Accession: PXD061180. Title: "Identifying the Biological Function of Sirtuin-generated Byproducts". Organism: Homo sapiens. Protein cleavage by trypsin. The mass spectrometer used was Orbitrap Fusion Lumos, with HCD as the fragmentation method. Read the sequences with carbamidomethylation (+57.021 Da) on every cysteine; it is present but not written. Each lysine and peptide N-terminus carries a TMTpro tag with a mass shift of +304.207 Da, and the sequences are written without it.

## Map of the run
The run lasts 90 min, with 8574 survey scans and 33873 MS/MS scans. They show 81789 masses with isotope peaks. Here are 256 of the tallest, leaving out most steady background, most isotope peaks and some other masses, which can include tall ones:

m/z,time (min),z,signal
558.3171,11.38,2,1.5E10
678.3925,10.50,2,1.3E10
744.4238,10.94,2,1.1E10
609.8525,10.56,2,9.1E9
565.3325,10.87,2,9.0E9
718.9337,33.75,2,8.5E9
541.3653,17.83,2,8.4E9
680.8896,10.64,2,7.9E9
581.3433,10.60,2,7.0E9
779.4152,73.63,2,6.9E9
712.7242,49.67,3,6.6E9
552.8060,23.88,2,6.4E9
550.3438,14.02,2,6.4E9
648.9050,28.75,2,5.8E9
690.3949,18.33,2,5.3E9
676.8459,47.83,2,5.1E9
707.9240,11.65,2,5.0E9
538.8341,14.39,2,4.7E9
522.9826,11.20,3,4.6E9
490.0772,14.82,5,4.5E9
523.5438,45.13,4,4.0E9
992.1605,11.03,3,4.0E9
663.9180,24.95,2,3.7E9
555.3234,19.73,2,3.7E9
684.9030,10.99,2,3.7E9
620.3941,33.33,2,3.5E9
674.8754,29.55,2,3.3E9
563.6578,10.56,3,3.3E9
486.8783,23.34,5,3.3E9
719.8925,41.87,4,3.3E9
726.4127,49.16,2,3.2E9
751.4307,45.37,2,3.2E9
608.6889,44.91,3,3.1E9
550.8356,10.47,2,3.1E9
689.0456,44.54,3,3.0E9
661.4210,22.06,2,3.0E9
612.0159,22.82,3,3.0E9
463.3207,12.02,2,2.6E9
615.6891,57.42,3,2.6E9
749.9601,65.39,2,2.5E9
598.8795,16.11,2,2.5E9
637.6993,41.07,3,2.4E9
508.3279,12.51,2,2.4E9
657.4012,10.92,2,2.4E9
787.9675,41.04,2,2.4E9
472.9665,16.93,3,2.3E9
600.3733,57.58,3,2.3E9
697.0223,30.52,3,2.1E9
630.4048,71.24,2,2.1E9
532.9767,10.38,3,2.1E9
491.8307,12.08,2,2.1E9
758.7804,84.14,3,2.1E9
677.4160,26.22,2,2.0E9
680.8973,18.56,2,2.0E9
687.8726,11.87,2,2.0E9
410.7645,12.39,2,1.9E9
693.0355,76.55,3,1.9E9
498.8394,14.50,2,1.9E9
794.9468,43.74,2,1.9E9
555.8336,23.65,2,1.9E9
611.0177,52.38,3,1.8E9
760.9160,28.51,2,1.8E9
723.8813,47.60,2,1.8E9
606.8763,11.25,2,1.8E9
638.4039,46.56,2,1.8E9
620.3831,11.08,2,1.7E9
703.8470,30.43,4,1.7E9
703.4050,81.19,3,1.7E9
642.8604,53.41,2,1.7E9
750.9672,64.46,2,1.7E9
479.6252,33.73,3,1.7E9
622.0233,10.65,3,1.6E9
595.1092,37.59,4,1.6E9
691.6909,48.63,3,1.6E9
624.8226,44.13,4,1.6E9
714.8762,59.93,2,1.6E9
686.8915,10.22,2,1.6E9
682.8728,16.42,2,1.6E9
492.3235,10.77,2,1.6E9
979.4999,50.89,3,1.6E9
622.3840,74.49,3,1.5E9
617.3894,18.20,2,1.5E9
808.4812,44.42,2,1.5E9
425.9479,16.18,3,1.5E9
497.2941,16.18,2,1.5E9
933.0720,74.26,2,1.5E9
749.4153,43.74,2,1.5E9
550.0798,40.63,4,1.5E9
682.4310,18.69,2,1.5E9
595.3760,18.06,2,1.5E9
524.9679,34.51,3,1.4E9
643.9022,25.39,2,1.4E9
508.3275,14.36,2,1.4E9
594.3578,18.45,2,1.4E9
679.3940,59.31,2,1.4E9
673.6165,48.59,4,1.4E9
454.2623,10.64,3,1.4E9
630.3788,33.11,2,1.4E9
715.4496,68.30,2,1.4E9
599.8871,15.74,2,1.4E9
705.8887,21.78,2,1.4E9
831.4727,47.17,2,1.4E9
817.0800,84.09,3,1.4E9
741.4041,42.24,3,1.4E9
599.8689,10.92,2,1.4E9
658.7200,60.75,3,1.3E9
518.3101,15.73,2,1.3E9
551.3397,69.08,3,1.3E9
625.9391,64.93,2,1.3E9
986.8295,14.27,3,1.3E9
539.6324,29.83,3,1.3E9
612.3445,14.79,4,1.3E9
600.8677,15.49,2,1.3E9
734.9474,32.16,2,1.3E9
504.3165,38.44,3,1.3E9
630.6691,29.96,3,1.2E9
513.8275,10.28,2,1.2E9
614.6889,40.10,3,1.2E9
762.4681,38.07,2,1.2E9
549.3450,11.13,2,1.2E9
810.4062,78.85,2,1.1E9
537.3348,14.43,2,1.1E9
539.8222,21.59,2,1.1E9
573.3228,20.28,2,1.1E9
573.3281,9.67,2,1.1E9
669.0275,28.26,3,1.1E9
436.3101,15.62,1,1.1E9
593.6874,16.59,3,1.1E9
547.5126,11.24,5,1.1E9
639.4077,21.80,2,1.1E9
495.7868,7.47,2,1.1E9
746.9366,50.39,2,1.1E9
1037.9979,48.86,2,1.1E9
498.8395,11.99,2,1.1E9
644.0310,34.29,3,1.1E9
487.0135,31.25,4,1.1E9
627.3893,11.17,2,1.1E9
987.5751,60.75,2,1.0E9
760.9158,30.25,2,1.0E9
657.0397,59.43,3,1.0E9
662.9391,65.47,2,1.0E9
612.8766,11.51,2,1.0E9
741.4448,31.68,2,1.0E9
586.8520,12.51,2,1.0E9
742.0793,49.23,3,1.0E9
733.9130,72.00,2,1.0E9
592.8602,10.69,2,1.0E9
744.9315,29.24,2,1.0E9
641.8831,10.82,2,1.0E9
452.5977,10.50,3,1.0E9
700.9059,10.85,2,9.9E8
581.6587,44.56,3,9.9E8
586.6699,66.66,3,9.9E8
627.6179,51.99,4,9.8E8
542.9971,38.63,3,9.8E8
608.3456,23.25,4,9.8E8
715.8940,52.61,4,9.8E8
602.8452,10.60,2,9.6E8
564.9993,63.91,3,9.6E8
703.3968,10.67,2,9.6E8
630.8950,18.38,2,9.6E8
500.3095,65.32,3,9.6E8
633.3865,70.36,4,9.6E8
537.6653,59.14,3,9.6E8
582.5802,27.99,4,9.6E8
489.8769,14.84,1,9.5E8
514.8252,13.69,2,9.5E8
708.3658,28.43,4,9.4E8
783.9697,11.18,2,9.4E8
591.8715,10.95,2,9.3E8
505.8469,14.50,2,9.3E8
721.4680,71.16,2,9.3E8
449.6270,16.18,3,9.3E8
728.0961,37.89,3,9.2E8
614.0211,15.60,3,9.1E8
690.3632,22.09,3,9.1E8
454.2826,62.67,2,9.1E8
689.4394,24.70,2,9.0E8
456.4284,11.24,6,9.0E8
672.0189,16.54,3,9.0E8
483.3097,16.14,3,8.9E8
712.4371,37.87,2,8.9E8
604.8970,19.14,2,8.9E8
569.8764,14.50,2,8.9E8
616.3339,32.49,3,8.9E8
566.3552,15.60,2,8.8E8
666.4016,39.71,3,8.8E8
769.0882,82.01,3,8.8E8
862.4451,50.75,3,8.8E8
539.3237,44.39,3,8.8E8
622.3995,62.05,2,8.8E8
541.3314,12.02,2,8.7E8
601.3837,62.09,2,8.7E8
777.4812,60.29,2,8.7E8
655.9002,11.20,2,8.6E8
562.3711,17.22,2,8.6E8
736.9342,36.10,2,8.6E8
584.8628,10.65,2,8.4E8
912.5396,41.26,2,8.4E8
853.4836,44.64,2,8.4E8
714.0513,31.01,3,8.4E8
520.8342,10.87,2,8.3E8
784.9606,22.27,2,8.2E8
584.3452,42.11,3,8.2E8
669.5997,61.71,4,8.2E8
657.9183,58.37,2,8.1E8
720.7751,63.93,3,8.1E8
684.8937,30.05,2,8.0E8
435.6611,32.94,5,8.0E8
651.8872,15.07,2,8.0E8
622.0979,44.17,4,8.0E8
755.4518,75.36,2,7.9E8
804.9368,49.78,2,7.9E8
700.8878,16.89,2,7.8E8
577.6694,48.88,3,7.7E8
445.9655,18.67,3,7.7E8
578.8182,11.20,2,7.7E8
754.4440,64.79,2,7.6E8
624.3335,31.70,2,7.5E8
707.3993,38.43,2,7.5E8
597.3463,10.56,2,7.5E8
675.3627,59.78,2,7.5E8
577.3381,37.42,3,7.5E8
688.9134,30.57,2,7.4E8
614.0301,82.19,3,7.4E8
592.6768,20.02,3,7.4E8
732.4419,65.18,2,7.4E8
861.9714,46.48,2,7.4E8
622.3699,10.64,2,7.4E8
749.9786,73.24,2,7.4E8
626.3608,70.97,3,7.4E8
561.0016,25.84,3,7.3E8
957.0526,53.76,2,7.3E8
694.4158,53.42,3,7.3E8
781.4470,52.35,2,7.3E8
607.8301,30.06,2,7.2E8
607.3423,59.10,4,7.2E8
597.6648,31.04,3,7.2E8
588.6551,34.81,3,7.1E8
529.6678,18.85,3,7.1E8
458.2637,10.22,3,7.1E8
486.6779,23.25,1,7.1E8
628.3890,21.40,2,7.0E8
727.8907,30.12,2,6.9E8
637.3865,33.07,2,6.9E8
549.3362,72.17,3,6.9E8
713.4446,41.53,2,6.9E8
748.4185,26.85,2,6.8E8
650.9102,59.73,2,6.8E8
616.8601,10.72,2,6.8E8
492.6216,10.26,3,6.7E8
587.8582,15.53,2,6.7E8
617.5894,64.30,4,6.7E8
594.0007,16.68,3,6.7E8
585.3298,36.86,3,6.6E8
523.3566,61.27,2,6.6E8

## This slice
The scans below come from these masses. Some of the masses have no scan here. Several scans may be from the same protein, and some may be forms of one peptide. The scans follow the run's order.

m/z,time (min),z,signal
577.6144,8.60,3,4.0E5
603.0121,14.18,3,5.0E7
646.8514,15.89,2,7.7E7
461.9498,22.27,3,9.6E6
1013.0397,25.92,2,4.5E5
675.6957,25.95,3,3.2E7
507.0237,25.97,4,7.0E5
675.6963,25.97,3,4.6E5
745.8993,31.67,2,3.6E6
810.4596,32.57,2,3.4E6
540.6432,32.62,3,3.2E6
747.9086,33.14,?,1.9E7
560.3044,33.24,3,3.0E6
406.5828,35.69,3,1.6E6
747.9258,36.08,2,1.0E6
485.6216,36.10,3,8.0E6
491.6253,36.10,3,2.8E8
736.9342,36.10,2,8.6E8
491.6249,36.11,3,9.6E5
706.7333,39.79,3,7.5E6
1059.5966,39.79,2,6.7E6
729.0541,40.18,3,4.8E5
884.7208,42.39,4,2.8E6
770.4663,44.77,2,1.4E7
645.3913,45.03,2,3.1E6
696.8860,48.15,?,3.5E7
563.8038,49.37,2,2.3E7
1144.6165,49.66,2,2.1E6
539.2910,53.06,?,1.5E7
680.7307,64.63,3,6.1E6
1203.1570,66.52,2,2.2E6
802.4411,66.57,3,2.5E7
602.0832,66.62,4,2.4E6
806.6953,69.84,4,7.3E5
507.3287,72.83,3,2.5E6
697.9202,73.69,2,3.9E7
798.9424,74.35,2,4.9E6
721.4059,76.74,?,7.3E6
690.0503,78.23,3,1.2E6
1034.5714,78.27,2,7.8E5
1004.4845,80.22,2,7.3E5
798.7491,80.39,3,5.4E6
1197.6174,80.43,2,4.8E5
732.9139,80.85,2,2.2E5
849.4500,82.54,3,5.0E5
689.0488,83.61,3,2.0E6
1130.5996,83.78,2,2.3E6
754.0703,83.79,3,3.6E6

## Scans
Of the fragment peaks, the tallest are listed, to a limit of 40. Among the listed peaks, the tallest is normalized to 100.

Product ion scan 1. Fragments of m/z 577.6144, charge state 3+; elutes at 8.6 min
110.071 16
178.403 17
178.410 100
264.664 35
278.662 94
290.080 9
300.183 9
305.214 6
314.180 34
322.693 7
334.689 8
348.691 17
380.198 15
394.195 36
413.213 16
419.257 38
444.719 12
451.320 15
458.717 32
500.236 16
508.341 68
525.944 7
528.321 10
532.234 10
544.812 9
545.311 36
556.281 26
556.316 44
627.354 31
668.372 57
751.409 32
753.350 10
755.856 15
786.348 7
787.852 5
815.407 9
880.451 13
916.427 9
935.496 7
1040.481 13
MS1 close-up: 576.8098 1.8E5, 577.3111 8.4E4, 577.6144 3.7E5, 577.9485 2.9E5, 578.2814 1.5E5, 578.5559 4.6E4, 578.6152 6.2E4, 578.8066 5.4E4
Sequence: NHACEM(ox)CGK
Assignment confidence: almost certain
Source protein: Myc-associated zinc finger protein (MAZ, P56270) (or a close relative)
Interpreted peaks:
278.662 → b2++
508.341 → y2
668.372 → y3
556.316 → b2
419.257 → b1
394.195 → b4++
314.180 → b3++
458.717 → b5++
751.409 → y4-CH4SO
627.354 → b3
556.281 → precursor-CH4SO+++
110.071 → immonium H
451.320 → y1
1040.481 → y6-CH4SO
880.451 → y5-CH4SO
528.321 → a2
532.234 → b6++
290.080 → int(CE)
916.427 → b5
815.407 → y4
334.689 → y3++
305.214 → intact tag

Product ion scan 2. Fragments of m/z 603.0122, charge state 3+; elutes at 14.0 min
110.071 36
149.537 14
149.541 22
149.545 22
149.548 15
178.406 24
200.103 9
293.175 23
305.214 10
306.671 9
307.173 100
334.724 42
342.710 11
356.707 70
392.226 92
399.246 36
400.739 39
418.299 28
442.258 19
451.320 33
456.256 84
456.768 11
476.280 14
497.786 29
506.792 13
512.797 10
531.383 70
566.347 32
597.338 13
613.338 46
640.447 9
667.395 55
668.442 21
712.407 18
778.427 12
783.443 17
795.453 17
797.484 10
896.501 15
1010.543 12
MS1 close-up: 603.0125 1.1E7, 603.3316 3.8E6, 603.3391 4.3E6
Sequence: ILHENTQTDK
Assignment confidence: almost certain
Source protein: Monofunctional C1-tetrahydrofolate synthase, mitochondrial (MTHFD1L, Q6UB35)
Interpreted peaks:
531.383 → b2
667.395 → y3
334.724 → b3++
399.246 → b4++
110.071 → immonium H
451.320 → y1
566.347 → y2
497.786 → b6-H2O++
418.299 → b1
668.442 → b3
795.453 → y4
896.501 → y5
506.792 → b6++
597.338 → precursor-NH3+++
1010.543 → y6
778.427 → y4-NH3
305.214 → intact tag
797.484 → b4
640.447 → a3

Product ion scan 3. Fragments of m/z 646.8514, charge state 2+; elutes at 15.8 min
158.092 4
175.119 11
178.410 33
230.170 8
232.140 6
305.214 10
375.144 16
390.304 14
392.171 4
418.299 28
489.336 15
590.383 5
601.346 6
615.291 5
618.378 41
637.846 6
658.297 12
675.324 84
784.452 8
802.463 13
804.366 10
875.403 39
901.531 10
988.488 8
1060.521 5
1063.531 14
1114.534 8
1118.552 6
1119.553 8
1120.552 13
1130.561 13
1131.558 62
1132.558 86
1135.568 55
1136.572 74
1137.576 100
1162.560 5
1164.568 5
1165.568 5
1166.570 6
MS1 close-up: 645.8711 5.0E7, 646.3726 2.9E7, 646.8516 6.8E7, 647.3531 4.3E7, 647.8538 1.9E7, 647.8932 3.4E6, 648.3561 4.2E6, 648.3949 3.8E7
Sequence: IAEPSVCGR
Assignment confidence: almost certain
Source protein: DNA replication licensing factor MCM4 (MCM4, P33991)
Interpreted peaks:
675.324 → y6
618.378 → b3
875.403 → y8
418.299 → b1
375.144 → y3-NH3
489.336 → b2
390.304 → a1
802.463 → b5
658.297 → y6-NH3
175.119 → y1
901.531 → b6
305.214 → intact tag
804.366 → y7
784.452 → b5-H2O
637.846 → precursor-H2O++
232.140 → y2
590.383 → a3
158.092 → y1-NH3
392.171 → y3

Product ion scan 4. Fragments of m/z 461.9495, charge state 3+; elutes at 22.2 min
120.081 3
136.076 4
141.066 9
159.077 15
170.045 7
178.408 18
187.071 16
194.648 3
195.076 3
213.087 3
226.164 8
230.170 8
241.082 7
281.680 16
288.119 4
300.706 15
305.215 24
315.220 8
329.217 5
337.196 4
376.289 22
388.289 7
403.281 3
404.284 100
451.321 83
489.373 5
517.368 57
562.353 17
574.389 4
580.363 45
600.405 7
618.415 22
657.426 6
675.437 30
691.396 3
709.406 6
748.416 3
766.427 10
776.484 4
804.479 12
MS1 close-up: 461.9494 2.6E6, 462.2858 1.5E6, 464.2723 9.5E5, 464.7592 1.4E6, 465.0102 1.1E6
Sequence: VLTGEEK
Assignment confidence: almost certain
Source protein: Protein IWS1 homolog (IWS1, Q96ST2)
Interpreted peaks:
404.284 → b1
451.321 → y1
517.368 → b2
580.363 → y2
675.437 → b4
305.215 → intact tag
376.289 → a1
618.415 → b3
562.353 → y2-H2O
281.680 → y2-H2O++
187.071 → int(GE)
159.077 → int(TG)
804.479 → b5
766.427 → y4
141.066 → int(TG-H2O)
226.164 → y1++
600.405 → b3-H2O
657.426 → b4-H2O
709.406 → y3
489.373 → a2
776.484 → a5
288.119 → int(TGE)
748.416 → y4-H2O
691.396 → y3-H2O

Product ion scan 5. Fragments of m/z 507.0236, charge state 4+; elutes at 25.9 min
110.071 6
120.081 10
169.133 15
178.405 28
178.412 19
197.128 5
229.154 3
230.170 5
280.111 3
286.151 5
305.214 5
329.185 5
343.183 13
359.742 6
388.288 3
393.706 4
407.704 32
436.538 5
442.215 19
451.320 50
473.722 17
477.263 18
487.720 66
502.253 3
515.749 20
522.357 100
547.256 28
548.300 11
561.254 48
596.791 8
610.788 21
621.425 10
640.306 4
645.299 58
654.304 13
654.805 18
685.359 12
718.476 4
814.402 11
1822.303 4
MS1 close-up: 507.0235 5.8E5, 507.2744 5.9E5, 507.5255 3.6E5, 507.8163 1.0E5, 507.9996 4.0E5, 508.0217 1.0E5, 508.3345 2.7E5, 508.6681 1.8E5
Sequence: GDAHECFVSPVAK
Assignment confidence: almost certain
Source protein: Monofunctional C1-tetrahydrofolate synthase, mitochondrial (MTHFD1L, Q6UB35)
Interpreted peaks:
522.357 → y2
487.720 → b6++
645.299 → b9-H2O++
451.320 → y1
561.254 → b7++
407.704 → b5++
610.788 → b8++
477.263 → b2
654.805 → b9++ 13C
169.133 → int(PV-CO)
343.183 → b4++
654.304 → b9++
685.359 → b4
814.402 → b5
548.300 → b3
120.081 → immonium F
621.425 → y3
110.071 → immonium H
359.742 → y4++
305.214 → intact tag
197.128 → int(PV)
718.476 → y4

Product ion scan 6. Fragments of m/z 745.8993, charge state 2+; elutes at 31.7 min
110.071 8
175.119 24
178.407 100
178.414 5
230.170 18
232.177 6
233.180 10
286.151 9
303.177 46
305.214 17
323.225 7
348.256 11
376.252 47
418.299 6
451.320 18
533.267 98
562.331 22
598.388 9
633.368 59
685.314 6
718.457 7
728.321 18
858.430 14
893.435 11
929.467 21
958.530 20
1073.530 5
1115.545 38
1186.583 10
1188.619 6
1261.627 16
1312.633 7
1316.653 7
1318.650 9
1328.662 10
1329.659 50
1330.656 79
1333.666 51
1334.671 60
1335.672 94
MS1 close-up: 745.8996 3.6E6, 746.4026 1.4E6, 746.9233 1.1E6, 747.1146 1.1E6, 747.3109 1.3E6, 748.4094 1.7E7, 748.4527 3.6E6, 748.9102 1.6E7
Sequence: AWAIPDTEQR
Assignment confidence: almost certain
Source protein: Exocyst complex component 7 (EXOC7, Q9UPT5)
Interpreted peaks:
533.267 → y4
633.368 → b3
376.252 → b1
303.177 → y2
1115.545 → y9
175.119 → y1
562.331 → b2
929.467 → y8
958.530 → b6
728.321 → y6-NH3
305.214 → intact tag
858.430 → y7
348.256 → a1
286.151 → y2-NH3
1188.619 → b8

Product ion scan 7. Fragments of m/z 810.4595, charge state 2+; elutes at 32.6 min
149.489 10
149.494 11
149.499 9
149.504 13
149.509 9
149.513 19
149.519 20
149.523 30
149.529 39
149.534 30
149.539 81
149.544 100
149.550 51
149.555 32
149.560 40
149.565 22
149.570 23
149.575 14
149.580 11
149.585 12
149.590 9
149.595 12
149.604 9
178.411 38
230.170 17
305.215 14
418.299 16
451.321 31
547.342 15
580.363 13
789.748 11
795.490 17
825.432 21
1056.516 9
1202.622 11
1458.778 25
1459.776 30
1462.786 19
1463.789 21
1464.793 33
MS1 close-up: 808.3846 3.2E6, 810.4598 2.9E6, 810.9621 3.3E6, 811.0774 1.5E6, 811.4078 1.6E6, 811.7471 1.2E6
Sequence: LEYDSGSLK
Assignment confidence: highly likely
Source protein: Neuron navigator 1 (NAV1, Q8NEY1)
Interpreted peaks:
451.321 → y1
825.432 → b4
795.490 → y5
418.299 → b1
547.342 → b2
305.215 → intact tag
1202.622 → y8
1056.516 → b7

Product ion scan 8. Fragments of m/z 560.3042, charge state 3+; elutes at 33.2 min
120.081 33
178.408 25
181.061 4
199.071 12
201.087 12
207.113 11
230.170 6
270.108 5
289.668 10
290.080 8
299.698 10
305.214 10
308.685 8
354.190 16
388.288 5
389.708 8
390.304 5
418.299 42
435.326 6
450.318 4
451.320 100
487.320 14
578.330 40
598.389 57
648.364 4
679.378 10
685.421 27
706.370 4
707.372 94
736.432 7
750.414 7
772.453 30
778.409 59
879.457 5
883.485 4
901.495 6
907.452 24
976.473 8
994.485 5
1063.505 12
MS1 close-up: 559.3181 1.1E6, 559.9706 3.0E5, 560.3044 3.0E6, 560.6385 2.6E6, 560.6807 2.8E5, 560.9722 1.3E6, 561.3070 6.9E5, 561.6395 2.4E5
Sequence: LCEAESSFK
Assignment confidence: almost certain
Source protein: Guanine nucleotide exchange factor C9orf72 (C9orf72, Q96LT7)
Interpreted peaks:
451.320 → y1
707.372 → b3
778.409 → b4
598.389 → y2
418.299 → b1
578.330 → b2
120.081 → immonium F
772.453 → y4
685.421 → y3
907.452 → b5
1063.505 → b7-H2O
201.087 → int(EA)
299.698 → y2++
305.214 → intact tag
679.378 → a3
290.080 → int(CE)
976.473 → b6-H2O
750.414 → a4
901.495 → y5
994.485 → b6
390.304 → a1
879.457 → a5
883.485 → y5-H2O

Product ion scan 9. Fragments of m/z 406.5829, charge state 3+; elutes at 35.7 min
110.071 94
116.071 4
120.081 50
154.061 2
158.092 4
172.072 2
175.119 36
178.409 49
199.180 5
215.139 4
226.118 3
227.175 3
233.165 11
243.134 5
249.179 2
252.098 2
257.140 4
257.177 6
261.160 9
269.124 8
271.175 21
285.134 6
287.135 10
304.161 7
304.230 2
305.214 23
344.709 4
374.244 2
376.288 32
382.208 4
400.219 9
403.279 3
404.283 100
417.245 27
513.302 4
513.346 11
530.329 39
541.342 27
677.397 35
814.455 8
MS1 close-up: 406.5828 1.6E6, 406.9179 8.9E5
Sequence: VHFLLER
Assignment confidence: almost certain
Source protein: Transforming growth factor-beta receptor-associated protein 1 (TGFBRAP1, Q8WUH2)
Interpreted peaks:
404.283 → b1
110.071 → immonium H
120.081 → immonium F
530.329 → y4
175.119 → y1
677.397 → y5
376.288 → a1
417.245 → y3
541.342 → b2
305.214 → intact tag
271.175 → b2++
233.165 → int(FL-CO)
513.346 → a2
287.135 → y2-NH3
400.219 → y3-NH3
261.160 → int(FL)
814.455 → y6
304.161 → y2
285.134 → int(HF)
243.134 → int(LE)
199.180 → int(LL-CO)
344.709 → b3++
158.092 → y1-NH3
257.140 → int(HF-CO)
513.302 → y4-NH3
215.139 → int(LE-CO)
227.175 → int(LL)
374.244 → int(FLL)

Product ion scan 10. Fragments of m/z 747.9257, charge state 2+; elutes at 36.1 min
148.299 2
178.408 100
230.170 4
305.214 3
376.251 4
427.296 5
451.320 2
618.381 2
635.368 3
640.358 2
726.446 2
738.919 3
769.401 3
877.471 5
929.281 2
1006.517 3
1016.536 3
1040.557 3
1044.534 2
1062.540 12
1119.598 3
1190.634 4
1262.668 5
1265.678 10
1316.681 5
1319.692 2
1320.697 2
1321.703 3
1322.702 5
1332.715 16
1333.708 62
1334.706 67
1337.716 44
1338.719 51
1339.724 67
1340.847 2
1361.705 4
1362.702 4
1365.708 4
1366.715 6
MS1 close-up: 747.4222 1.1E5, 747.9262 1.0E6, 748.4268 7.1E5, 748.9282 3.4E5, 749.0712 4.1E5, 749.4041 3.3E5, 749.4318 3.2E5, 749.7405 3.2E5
Sequence: ALEEAGFK, carrying a sodium ion in place of a proton (+21.982 Da) at an undetermined site
Assignment confidence: about even
Source protein: Calpain-2 catalytic subunit (CAPN2, P17655), if the peptide is right
Interpreted peaks:
877.471 → y5
376.251 → b1
769.401 → b4
1119.598 → y7
1016.536 → a7
738.919 → precursor-H2O++
305.214 → intact tag
1006.517 → y6
1044.534 → b7
618.381 → b3
451.320 → y1
726.446 → y4

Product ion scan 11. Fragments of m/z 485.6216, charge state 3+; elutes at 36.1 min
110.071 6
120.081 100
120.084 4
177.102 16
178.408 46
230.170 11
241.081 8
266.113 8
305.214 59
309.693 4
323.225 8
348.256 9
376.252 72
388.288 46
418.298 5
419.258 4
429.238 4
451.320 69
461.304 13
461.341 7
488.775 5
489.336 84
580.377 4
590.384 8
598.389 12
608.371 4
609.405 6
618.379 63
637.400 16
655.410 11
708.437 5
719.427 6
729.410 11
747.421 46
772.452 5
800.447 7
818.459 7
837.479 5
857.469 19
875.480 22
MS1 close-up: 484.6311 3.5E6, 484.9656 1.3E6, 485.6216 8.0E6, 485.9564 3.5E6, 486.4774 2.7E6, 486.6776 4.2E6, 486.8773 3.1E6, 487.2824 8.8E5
Sequence: unassigned

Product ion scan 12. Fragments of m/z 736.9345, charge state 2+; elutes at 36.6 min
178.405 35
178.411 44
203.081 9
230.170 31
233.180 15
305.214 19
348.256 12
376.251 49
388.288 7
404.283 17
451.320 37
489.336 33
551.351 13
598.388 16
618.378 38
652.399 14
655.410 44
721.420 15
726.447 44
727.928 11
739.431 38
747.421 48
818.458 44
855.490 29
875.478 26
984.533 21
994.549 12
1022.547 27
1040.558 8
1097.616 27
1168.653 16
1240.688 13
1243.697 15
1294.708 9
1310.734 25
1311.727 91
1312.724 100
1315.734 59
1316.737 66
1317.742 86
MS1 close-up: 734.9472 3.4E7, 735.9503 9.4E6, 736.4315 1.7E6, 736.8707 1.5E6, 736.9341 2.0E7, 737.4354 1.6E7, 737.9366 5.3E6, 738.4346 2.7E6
Sequence: ALEEAGFK
Assignment confidence: almost certain
Source protein: Calpain-2 catalytic subunit (CAPN2, P17655)
Interpreted peaks:
376.251 → b1
747.421 → b4
726.447 → y4
655.410 → y3
818.458 → b5
618.378 → b3
451.320 → y1
489.336 → b2
855.490 → y5
1097.616 → y7
1022.547 → b7
875.478 → b6
984.533 → y6
305.214 → intact tag
598.388 → y2
994.549 → a7
348.256 → a1
727.928 → precursor-H2O++

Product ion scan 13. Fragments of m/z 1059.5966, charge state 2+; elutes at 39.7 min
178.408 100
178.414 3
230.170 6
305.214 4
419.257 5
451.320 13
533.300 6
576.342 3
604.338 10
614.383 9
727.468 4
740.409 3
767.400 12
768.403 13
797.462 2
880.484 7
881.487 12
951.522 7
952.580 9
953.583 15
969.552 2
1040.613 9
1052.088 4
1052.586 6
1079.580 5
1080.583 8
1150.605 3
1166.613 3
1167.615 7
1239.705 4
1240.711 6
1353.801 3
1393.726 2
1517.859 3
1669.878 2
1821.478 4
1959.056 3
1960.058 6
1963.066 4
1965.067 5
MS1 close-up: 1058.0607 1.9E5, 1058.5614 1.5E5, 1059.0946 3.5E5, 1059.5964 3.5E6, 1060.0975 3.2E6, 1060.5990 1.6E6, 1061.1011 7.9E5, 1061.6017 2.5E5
Sequence: NNAYLAQSPQLYK
Assignment confidence: almost certain
Source protein: Aspartate--tRNA ligase, cytoplasmic (DARS1, P14868)
Interpreted peaks:
451.320 → y1
767.400 → b4
604.338 → b3
614.383 → y2
952.580 → y5
880.484 → b5
951.522 → b6
533.300 → b2
419.257 → b1
1079.580 → b7
727.468 → y3
305.214 → intact tag
1166.613 → b8
576.342 → a3

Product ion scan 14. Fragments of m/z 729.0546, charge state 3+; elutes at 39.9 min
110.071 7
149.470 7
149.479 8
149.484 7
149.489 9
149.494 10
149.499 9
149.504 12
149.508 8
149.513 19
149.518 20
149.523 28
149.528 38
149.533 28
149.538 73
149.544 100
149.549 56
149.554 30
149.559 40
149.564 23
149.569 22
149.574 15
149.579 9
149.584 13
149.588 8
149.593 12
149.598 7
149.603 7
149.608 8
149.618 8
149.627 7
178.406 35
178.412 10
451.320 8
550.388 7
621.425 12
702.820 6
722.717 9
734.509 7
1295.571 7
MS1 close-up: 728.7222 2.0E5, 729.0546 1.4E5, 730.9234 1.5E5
Sequence: unknown

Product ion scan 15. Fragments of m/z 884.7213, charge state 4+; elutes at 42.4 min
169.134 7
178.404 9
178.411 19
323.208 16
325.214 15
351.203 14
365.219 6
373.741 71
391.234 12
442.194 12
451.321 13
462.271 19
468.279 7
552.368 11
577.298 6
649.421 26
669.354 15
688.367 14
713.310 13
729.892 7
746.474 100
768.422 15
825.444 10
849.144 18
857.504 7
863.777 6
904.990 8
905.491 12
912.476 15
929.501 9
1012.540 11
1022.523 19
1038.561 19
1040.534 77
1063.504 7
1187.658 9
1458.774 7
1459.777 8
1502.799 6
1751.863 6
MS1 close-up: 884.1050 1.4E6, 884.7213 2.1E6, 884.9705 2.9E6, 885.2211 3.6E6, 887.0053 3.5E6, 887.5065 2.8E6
Sequence: YGGSVGSQPPPVAPEPGPVPSSPSQEPPTK
Assignment confidence: highly likely
Source protein: UBX domain-containing protein 1 (UBXN1, Q04323)
Interpreted peaks:
746.474 → y4
1040.534 → b8
373.741 → y4++
649.421 → y3
462.271 → int(PPPVA)
1022.523 → b8-H2O
768.422 → b5
669.354 → b4
325.214 → y3++
912.476 → b7
351.203 → int(PGPV)
451.321 → y1
905.491 → y15++ 13C
442.194 → int(PSQE)
391.234 → int(PPPV)
552.368 → y2
1012.540 → a8
825.444 → b6
1187.658 → y8
1459.777 → y11 13C
904.990 → y15++
729.892 → y11++
1458.774 → y11
468.279 → b1
857.504 → y5-H2O
577.298 → int(PEPGPV)
365.219 → int(PPVA)

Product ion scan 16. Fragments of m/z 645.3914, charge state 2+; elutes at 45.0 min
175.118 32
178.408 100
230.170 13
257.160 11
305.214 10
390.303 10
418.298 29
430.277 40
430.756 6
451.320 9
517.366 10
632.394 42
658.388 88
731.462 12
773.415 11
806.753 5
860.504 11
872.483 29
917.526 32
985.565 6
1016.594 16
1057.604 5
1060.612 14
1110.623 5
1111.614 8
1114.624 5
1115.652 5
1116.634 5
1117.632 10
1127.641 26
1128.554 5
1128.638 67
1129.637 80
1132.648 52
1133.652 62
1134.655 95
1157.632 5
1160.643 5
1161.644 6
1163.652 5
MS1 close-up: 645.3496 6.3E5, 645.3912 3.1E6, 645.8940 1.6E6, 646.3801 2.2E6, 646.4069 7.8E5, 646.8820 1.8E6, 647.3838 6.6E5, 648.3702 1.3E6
Sequence: IVDVEGVVR
Assignment confidence: almost certain
Source protein: Aspartate--tRNA ligase, cytoplasmic (DARS1, P14868)
Interpreted peaks:
658.388 → y6
632.394 → b3
430.277 → y4
917.526 → b6
175.118 → y1
872.483 → y8
418.298 → b1
1016.594 → b7
731.462 → b4
860.504 → b5
257.160 → y2-NH3
773.415 → y7
305.214 → intact tag
517.366 → b2
390.303 → a1
1115.652 → b8

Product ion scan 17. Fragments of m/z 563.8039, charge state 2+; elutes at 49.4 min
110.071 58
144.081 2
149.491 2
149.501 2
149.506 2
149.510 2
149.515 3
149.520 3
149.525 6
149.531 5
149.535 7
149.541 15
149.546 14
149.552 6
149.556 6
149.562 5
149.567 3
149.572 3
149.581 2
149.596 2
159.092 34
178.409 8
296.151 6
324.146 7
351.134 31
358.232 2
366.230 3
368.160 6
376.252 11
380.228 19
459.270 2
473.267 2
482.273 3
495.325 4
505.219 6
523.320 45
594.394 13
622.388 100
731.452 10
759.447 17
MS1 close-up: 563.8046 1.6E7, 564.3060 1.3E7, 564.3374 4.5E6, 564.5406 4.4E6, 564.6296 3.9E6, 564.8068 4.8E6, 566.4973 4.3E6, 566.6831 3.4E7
Sequence: none found

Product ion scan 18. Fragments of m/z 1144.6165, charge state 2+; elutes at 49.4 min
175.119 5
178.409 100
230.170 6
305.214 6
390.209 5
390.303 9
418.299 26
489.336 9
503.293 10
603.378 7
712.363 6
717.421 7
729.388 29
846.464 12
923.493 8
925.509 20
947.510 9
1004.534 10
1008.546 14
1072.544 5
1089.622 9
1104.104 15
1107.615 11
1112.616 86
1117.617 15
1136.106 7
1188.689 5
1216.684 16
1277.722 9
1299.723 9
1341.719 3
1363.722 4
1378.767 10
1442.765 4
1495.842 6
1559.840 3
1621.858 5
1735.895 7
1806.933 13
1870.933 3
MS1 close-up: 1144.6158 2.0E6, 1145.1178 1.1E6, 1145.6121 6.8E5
Sequence: LANNETGIVM(ox)PVPEISQR
Assignment confidence: almost certain
Source protein: Selenocysteine lyase (SCLY, Q96I15)
Interpreted peaks:
1112.616 → precursor-CH4SO++
729.388 → y6
418.299 → b1
925.509 → y8
1216.684 → b9
1117.617 → b8
1008.546 → y9-CH4SO
1806.933 → y17-CH4SO
846.464 → b5
1107.615 → y10-CH4SO
1378.767 → y13-CH4SO
503.293 → y4
1004.534 → b7
489.336 → b2
1299.723 → b10-CH4SO
1089.622 → a8
390.303 → a1
1277.722 → y12-CH4SO
947.510 → b6
1735.895 → y16-CH4SO
603.378 → b3
717.421 → b4
1136.106 → precursor-NH3++
305.214 → intact tag
1495.842 → b12-CH4SO
712.363 → y6-NH3
175.119 → y1
1188.689 → a9
1621.858 → y15-CH4SO
1072.544 → y9
390.209 → y3
1363.722 → b10
1442.765 → y13
1870.933 → y17
1559.840 → b12
1341.719 → y12

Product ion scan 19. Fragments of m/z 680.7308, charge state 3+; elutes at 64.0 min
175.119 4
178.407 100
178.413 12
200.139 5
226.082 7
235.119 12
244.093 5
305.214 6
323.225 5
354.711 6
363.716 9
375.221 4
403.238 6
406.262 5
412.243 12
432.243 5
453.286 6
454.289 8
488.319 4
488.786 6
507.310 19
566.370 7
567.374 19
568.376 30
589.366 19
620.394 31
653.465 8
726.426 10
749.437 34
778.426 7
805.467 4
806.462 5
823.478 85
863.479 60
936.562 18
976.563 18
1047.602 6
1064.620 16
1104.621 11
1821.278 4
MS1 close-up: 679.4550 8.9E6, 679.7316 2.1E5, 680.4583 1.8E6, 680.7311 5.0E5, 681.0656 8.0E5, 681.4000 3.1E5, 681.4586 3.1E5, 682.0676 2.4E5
Sequence: TTIENIQLPHTLLSR
Assignment confidence: almost certain
Source protein: DNA replication licensing factor MCM4 (MCM4, P33991)
Interpreted peaks:
823.478 → y7
863.479 → b5
749.437 → b4
620.394 → b3
507.310 → b2
589.366 → y5
936.562 → y8
976.563 → b6
1064.620 → y9
235.119 → int(PH)
412.243 → y7++
1104.621 → b7
726.426 → y6
363.716 → y6++
226.082 → int(EN-H2O)
403.238 → y7-H2O++
1047.602 → y9-NH3
305.214 → intact tag
354.711 → y6-H2O++
244.093 → int(EN)
406.262 → b1
175.119 → y1
488.319 → y4
805.467 → y7-H2O

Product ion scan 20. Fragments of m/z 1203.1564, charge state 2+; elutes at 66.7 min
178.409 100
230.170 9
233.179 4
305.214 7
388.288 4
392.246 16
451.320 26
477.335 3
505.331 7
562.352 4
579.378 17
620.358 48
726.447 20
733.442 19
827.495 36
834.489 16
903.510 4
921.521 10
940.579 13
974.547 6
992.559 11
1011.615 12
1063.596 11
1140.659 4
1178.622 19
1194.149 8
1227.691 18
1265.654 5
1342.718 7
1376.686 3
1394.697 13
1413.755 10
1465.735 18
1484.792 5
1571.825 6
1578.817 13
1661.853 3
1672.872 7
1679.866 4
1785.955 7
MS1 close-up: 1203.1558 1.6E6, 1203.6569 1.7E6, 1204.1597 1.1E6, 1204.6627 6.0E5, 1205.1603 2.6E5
Sequence: SIDITSAADSEAITFQK
Assignment confidence: almost certain
Source protein: Calpain-2 catalytic subunit (CAPN2, P17655)
Interpreted peaks:
620.358 → b3
827.495 → y4
451.320 → y1
726.447 → y3
1178.622 → b9
733.442 → b4
1465.735 → b12
1227.691 → y8
579.378 → y2
392.246 → b1
834.489 → b5
940.579 → y5
1578.817 → b13
1394.697 → b11
1011.615 → y6
1063.596 → b8
992.559 → b7
1413.755 → y10
921.521 → b6
1194.149 → precursor-H2O++
505.331 → b2
305.214 → intact tag
1342.718 → y9
1672.872 → y13
1785.955 → y14
974.547 → b7-H2O
1571.825 → y12
1484.792 → y11
1265.654 → b10
903.510 → b6-H2O
562.352 → y2-NH3
1679.866 → b14
1140.659 → y7
1661.853 → b14-H2O
1376.686 → b11-H2O
477.335 → a2

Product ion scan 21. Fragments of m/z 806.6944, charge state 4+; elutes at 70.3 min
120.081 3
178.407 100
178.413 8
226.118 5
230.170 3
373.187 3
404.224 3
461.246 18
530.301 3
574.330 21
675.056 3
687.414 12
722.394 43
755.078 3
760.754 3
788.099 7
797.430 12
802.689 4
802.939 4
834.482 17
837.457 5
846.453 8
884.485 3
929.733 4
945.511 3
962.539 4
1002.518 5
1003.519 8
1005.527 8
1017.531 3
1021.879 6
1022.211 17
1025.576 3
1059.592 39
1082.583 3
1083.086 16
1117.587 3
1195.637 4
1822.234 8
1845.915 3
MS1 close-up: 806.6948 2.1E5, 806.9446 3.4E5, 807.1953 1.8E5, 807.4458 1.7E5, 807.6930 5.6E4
Sequence: GIEWKRPTEICADPQFIIGGATR
Assignment confidence: highly likely
Source protein: Calpain-2 catalytic subunit (CAPN2, P17655)
Interpreted peaks:
722.394 → b13+++
1059.592 → y10
574.330 → y6
461.246 → y5
834.482 → y8
1083.086 → b13++
797.430 → b15+++
687.414 → y7
846.453 → b16+++
226.118 → int(PQ)
1195.637 → b15++
962.539 → y9
404.224 → y4
1025.576 → b12++
945.511 → y9-NH3
120.081 → immonium F
530.301 → y10++
373.187 → int(PQF)
1845.915 → y17

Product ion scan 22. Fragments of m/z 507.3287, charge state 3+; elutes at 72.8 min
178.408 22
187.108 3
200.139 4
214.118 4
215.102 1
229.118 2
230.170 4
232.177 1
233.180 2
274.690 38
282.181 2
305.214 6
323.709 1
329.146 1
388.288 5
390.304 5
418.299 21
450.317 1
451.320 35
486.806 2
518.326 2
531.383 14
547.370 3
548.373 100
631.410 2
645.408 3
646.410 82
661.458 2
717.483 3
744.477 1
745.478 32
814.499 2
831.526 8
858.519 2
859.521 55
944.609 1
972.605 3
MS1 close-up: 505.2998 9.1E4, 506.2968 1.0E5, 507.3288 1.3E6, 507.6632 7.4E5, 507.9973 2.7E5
Sequence: GARRNIPK
Assignment confidence: less likely
Source protein: Transforming growth factor-beta receptor-associated protein 1 (TGFBRAP1, Q8WUH2), if the peptide is right
Interpreted peaks:
548.373 → y2
859.521 → b5
274.690 → y2++
451.320 → y1
745.478 → b4
831.526 → a5
305.214 → intact tag
972.605 → b6
717.483 → a4
661.458 → y3
486.806 → b6++
944.609 → a6

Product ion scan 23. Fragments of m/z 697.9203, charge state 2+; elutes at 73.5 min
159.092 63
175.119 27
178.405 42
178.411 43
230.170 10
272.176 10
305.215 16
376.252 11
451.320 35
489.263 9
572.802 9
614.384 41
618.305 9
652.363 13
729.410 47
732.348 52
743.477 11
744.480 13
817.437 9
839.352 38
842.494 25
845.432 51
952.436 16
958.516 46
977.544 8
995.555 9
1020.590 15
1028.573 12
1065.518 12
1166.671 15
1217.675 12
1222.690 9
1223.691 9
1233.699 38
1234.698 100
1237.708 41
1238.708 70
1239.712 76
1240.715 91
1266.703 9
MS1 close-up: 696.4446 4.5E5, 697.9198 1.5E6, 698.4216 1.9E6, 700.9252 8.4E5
Sequence: AFELQTILR
Assignment confidence: less likely
Source protein: Calpain-2 catalytic subunit (CAPN2, P17655), if the peptide is right
Interpreted peaks:
175.119 → y1
305.215 → intact tag
652.363 → b3
376.252 → b1
743.477 → y6
977.544 → b6-NH3

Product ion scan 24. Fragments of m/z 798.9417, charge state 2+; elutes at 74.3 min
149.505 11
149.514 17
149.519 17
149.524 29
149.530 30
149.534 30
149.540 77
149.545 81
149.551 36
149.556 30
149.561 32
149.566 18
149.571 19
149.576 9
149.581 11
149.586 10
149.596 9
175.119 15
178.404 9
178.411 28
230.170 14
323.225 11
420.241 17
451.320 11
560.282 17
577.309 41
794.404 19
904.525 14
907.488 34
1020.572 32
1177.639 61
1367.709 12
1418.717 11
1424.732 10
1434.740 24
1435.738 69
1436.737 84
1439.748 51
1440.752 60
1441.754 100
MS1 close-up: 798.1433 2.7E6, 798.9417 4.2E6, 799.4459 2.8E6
Sequence: DCLTLIPAFSR
Assignment confidence: almost certain
Source protein: NADPH-dependent diflavin oxidoreductase 1 (NDOR1, Q9UHB4)
Interpreted peaks:
1177.639 → y10
577.309 → y5
907.488 → b5
1020.572 → b6
794.404 → b4
420.241 → b1
560.282 → y5-NH3
175.119 → y1
904.525 → y8

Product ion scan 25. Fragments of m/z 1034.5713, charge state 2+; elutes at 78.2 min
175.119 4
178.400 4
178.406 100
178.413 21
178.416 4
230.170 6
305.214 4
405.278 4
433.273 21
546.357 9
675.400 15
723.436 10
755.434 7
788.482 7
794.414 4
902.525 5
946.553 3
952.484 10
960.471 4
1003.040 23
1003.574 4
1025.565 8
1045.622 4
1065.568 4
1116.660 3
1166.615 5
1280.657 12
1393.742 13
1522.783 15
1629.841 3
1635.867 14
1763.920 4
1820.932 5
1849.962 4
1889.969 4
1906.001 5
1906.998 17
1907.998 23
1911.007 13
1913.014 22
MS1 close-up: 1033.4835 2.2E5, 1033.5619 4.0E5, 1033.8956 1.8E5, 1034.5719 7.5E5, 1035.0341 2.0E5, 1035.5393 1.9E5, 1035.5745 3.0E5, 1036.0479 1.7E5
Sequence: QIEINTISASFGGLASR
Assignment confidence: almost certain
Source protein: Glutathione synthetase (GSS, P48637)
Interpreted peaks:
433.273 → b1
1522.783 → y15
675.400 → b3
1635.867 → y16
1393.742 → y14
1280.657 → y13
952.484 → y10
546.357 → b2
1025.565 → precursor-H2O++
788.482 → b4
1166.615 → y12
902.525 → b5
305.214 → intact tag
1065.568 → y11
1003.574 → b6
794.414 → y8
175.119 → y1
405.278 → a1
1116.660 → b7

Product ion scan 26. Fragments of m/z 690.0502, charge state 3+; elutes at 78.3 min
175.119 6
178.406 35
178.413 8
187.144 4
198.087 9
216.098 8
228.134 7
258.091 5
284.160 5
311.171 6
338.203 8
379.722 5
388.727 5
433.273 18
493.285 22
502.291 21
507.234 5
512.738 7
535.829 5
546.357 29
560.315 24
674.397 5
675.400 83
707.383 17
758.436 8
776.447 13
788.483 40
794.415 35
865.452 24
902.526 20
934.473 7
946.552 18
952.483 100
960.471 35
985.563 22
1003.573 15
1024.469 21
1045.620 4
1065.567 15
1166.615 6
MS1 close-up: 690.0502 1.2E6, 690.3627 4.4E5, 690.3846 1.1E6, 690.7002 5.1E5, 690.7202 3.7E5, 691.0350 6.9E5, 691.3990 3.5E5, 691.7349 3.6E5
Same neutral mass as scan 25, in a different charge state and at about the same time. Recurring here: that scan's b4, b5, b6, y1, y8, y10, y11 and y12.
Sequence: QIEINTISASFGGLASR
Assignment confidence: almost certain
Source protein: Glutathione synthetase (GSS, P48637)
Interpreted peaks:
952.483 → y10
675.400 → b3
788.483 → b4
794.415 → y8
546.357 → b2
560.315 → y6
865.452 → y9
985.563 → b6-H2O
902.526 → b5
433.273 → b1
707.383 → y7
1065.567 → y11
1003.573 → b6
198.087 → int(NT-H2O)
216.098 → int(NT)
934.473 → y10-H2O
228.134 → int(IN)
175.119 → y1
1166.615 → y12
Likely interfering peptide: AAVETLGVPCFLGGM(ox)AR (3+), giving y5 507.234, b5 776.447, b7 946.552, y9 1024.469, b8 1045.620

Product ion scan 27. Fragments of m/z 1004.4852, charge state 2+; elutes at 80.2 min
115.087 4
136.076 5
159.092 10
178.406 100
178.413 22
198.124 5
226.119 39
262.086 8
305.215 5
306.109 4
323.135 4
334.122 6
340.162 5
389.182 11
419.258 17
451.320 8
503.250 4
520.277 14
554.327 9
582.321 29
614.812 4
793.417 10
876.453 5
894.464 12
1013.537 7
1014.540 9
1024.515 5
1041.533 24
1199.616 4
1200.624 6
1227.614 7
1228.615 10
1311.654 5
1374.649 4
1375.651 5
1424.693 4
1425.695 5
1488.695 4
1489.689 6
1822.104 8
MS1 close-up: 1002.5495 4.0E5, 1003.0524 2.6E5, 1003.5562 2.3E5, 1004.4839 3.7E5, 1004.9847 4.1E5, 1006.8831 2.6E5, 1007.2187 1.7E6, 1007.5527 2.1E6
Sequence: NYPNTFWM(ox)NPQYL
Assignment confidence: almost certain
Source protein: Calpain-2 catalytic subunit (CAPN2, P17655)
Interpreted peaks:
582.321 → b2
1041.533 → b6
419.258 → b1
520.277 → y4
894.464 → b5
389.182 → int(PQY)
159.092 → immonium W
1228.615 → b7 13C
793.417 → b4
554.327 → a2
1014.540 → a6 13C
1013.537 → a6
1227.614 → b7
1489.689 → b9 13C
340.162 → int(NPQ)
876.453 → b5-H2O
1425.695 → b9-CH4SO 13C
1375.651 → b8 13C
305.215 → intact tag
136.076 → immonium Y
1024.515 → b6-NH3
1374.649 → b8
1424.693 → b9-CH4SO
1488.695 → b9
1199.616 → a7
503.250 → y4-NH3

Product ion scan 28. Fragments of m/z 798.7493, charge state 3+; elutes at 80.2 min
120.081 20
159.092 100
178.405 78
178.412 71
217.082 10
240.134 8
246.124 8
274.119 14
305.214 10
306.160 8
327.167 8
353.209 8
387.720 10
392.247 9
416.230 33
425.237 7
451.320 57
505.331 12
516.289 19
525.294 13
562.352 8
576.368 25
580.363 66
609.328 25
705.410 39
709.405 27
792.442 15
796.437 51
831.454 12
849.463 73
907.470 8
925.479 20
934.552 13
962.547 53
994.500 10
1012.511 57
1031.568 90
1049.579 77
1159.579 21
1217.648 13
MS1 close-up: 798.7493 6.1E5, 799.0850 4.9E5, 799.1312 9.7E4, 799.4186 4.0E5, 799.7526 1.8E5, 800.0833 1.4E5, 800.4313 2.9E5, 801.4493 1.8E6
Sequence: SLAESGLSWFSESEEK
Assignment confidence: almost certain
Source protein: Neuron navigator 1 (NAV1, Q8NEY1)
Interpreted peaks:
159.092 → immonium W
1031.568 → b8-H2O
1049.579 → b8
849.463 → b6
580.363 → y2
451.320 → y1
1012.511 → y6
962.547 → b7
796.437 → y4
705.410 → b4
709.405 → y3
576.368 → b3
1159.579 → y7
925.479 → y5
120.081 → immonium F
792.442 → b5
274.119 → int(SW)
1217.648 → b9-H2O
934.552 → a7
831.454 → b6-H2O
505.331 → b2
994.500 → y6-H2O
217.082 → int(ES)
305.214 → intact tag
392.247 → b1
907.470 → y5-H2O
562.352 → y2-H2O
246.124 → int(SW-CO)

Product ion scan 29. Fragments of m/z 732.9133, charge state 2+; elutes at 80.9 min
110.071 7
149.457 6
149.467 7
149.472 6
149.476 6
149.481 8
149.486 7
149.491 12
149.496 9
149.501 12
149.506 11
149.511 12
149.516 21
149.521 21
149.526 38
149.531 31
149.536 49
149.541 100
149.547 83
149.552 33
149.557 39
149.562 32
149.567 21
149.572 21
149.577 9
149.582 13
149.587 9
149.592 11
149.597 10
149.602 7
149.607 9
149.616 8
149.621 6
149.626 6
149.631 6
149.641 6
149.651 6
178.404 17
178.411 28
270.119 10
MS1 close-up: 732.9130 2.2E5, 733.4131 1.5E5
Sequence: VTM(ox)LFLGLHN
Assignment confidence: less likely
Source protein: Aspartate--tRNA ligase, cytoplasmic (DARS1, P14868), if the peptide is right
Interpreted peaks:
270.119 → y2
110.071 → immonium H

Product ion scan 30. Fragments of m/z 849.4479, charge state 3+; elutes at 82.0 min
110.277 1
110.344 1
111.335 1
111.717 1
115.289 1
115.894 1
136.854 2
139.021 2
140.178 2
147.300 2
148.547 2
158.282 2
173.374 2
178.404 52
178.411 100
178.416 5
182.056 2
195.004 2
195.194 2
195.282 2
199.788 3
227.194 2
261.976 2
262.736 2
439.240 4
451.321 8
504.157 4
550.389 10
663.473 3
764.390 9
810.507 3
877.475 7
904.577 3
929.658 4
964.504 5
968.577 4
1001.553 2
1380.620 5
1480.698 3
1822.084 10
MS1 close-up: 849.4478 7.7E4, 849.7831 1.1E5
Sequence: D(-h2o)GGTFISDADDVVSAM(ox)IVK
Assignment confidence: about even
Runners-up: DGGT(-h2o)FISDADDVVSAM(ox)IVK (about even)
Localization is not certain.
Source protein: Protein IWS1 homolog (IWS1, Q96ST2)
Interpreted peaks (top candidate):
550.389 → y2
764.390 → b5
451.321 → y1
877.475 → b6
1380.620 → b11
964.504 → b7
968.577 → y6
904.577 → y6-CH4SO
810.507 → y4
663.473 → y3

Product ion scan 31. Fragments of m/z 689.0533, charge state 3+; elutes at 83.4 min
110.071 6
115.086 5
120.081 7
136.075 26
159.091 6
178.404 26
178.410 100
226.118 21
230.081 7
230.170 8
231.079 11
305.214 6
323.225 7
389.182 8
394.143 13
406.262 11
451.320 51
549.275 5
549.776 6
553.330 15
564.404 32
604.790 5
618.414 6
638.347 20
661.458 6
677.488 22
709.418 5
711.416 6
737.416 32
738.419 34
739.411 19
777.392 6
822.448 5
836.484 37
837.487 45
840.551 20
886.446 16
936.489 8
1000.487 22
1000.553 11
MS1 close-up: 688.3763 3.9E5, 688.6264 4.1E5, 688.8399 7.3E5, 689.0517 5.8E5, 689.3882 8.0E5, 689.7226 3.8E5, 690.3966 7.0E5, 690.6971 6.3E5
Sequence: TFWM(ox)NPQYLIK
Assignment confidence: almost certain
Source protein: Calpain-2 catalytic subunit (CAPN2, P17655)
Interpreted peaks:
451.320 → y1
564.404 → y2
136.075 → immonium Y
1000.487 → b5
677.488 → y3
840.551 → y4
739.411 → b3
886.446 → b4
553.330 → b2
406.262 → b1
936.489 → b5-CH4SO
389.182 → int(PQY)
120.081 → immonium F
159.091 → immonium W
305.214 → intact tag
711.416 → a3
822.448 → b4-CH4SO

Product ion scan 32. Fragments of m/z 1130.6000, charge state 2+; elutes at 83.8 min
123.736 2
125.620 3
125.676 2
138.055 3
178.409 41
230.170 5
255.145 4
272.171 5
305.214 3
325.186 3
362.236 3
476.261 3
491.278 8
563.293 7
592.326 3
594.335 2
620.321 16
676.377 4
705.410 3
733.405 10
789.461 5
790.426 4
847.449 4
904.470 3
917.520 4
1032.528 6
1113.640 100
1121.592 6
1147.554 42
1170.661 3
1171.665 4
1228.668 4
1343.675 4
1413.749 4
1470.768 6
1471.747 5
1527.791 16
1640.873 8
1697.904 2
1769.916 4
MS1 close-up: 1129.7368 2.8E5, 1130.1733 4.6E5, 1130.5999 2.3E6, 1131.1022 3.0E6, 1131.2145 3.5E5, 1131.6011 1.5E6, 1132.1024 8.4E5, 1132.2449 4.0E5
Sequence: GEELGGGQDPVQLLSGFPR
Assignment confidence: almost certain
Source protein: UBX domain-containing protein 1 (UBXN1, Q04323)
Interpreted peaks:
1113.640 → y10
1147.554 → b9
1527.791 → y15
620.321 → b3
733.405 → b4
1640.873 → y16
491.278 → b2
563.293 → y5
1121.592 → precursor-H2O++
1470.768 → y14
1032.528 → b8
1471.747 → b12
272.171 → y2
789.461 → y7
255.145 → y2-NH3
847.449 → b6
1228.668 → y11
917.520 → y8
790.426 → b5
1769.916 → y17
1343.675 → b11
676.377 → y6
1413.749 → y13
476.261 → y4
362.236 → b1
705.410 → a4
305.214 → intact tag
592.326 → a3
904.470 → b7
325.186 → int(PVQ)
1697.904 → b14

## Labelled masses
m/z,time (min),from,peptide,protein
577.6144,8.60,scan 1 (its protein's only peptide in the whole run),NHACEM(ox)CGK,MAZ (or a close relative) (rests on one peptide)
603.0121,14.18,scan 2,ILHENTQTDK,MTHFD1L
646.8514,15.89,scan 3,IAEPSVCGR,MCM4
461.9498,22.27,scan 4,VLTGEEK,IWS1
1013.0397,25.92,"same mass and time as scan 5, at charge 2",GDAHECFVSPVAK,MTHFD1L
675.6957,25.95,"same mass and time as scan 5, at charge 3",GDAHECFVSPVAK,MTHFD1L
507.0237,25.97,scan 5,GDAHECFVSPVAK,MTHFD1L
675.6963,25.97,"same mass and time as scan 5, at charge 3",GDAHECFVSPVAK,MTHFD1L
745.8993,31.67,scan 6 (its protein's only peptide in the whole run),AWAIPDTEQR,EXOC7 (rests on one peptide)
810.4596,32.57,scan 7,LEYDSGSLK,NAV1
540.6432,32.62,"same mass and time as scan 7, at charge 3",LEYDSGSLK,NAV1
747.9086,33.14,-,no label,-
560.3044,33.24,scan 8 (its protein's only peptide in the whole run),LCEAESSFK,C9orf72 (rests on one peptide)
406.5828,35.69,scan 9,VHFLLER,TGFBRAP1
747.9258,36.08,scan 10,ALEEAGFK with a sodium ion in place of a proton (+21.982 Da); the site is not settled (only a guess),"CAPN2, if the peptide is right"
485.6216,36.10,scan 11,no label,-
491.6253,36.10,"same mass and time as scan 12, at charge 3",ALEEAGFK,CAPN2
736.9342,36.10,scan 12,ALEEAGFK,CAPN2
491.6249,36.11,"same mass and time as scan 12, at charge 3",ALEEAGFK,CAPN2
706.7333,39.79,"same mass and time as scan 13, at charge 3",NNAYLAQSPQLYK,DARS1
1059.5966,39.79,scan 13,NNAYLAQSPQLYK,DARS1
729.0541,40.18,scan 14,no label,-
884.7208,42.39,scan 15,YGGSVGSQPPPVAPEPGPVPSSPSQEPPTK,UBXN1
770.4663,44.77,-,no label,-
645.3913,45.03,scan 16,IVDVEGVVR,DARS1
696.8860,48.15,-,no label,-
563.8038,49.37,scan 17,no label,-
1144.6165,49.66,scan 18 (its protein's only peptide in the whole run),LANNETGIVM(ox)PVPEISQR,SCLY (rests on one peptide)
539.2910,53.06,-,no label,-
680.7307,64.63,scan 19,TTIENIQLPHTLLSR,MCM4
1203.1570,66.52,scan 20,SIDITSAADSEAITFQK,CAPN2
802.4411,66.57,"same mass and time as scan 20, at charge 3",SIDITSAADSEAITFQK,CAPN2
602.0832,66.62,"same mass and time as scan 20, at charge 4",SIDITSAADSEAITFQK,CAPN2
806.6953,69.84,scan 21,GIEWKRPTEICADPQFIIGGATR,CAPN2
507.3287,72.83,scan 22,GARRNIPK (only a guess),"TGFBRAP1, if the peptide is right"
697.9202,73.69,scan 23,AFELQTILR (only a guess),"CAPN2, if the peptide is right"
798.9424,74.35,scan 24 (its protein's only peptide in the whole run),DCLTLIPAFSR,NDOR1 (rests on one peptide)
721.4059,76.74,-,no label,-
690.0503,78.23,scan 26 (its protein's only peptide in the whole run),QIEINTISASFGGLASR,GSS (rests on one peptide)
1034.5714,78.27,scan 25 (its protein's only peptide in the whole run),QIEINTISASFGGLASR,GSS (rests on one peptide)
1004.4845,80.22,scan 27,NYPNTFWM(ox)NPQYL,CAPN2
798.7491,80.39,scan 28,SLAESGLSWFSESEEK,NAV1
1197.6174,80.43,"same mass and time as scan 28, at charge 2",SLAESGLSWFSESEEK,NAV1
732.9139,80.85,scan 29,VTM(ox)LFLGLHN (only a guess),"DARS1, if the peptide is right"
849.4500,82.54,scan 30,D(-h2o)GGTFISDADDVVSAM(ox)IVK (site uncertain),IWS1
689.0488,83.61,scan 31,TFWM(ox)NPQYLIK,CAPN2
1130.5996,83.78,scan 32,GEELGGGQDPVQLLSGFPR,UBXN1
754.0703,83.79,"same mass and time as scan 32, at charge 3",GEELGGGQDPVQLLSGFPR,UBXN1

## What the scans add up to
- Scans 2 and 5: 2 peptides of Monofunctional C1-tetrahydrofolate synthase, mitochondrial (MTHFD1L, Q6UB35). These scans cover residues 193-205 and 507-516 of its 978 residues.
- Scans 3 and 19: 2 peptides of DNA replication licensing factor MCM4 (MCM4, P33991). These scans cover residues 322-330 and 629-643 of its 863 residues.
- Scans 4 and 30: 2 peptides of Protein IWS1 homolog (IWS1, Q96ST2). These scans cover residues 548-566 and 733-739 of its 819 residues.
- Scans 7 and 28: 2 peptides of Neuron navigator 1 (NAV1, Q8NEY1). These scans cover residues 464-479 and 484-492 of its 1877 residues.
- Scans 12, 20, 21, 27 and 31: 5 peptides of Calpain-2 catalytic subunit (CAPN2, P17655). These scans cover residues 72-94, 241-257, 376-390 and 630-637 of its 700 residues. Scans 10 and 23 may belong here too.
- Scans 13 and 16: 2 peptides of Aspartate--tRNA ligase, cytoplasmic (DARS1, P14868). These scans cover residues 113-121 and 242-254 of its 501 residues. Scan 29 may belong here too.
- Scans 15 and 32: 2 peptides of UBX domain-containing protein 1 (UBXN1, Q04323). These scans cover residues 179-208 and 248-266 of its 297 residues.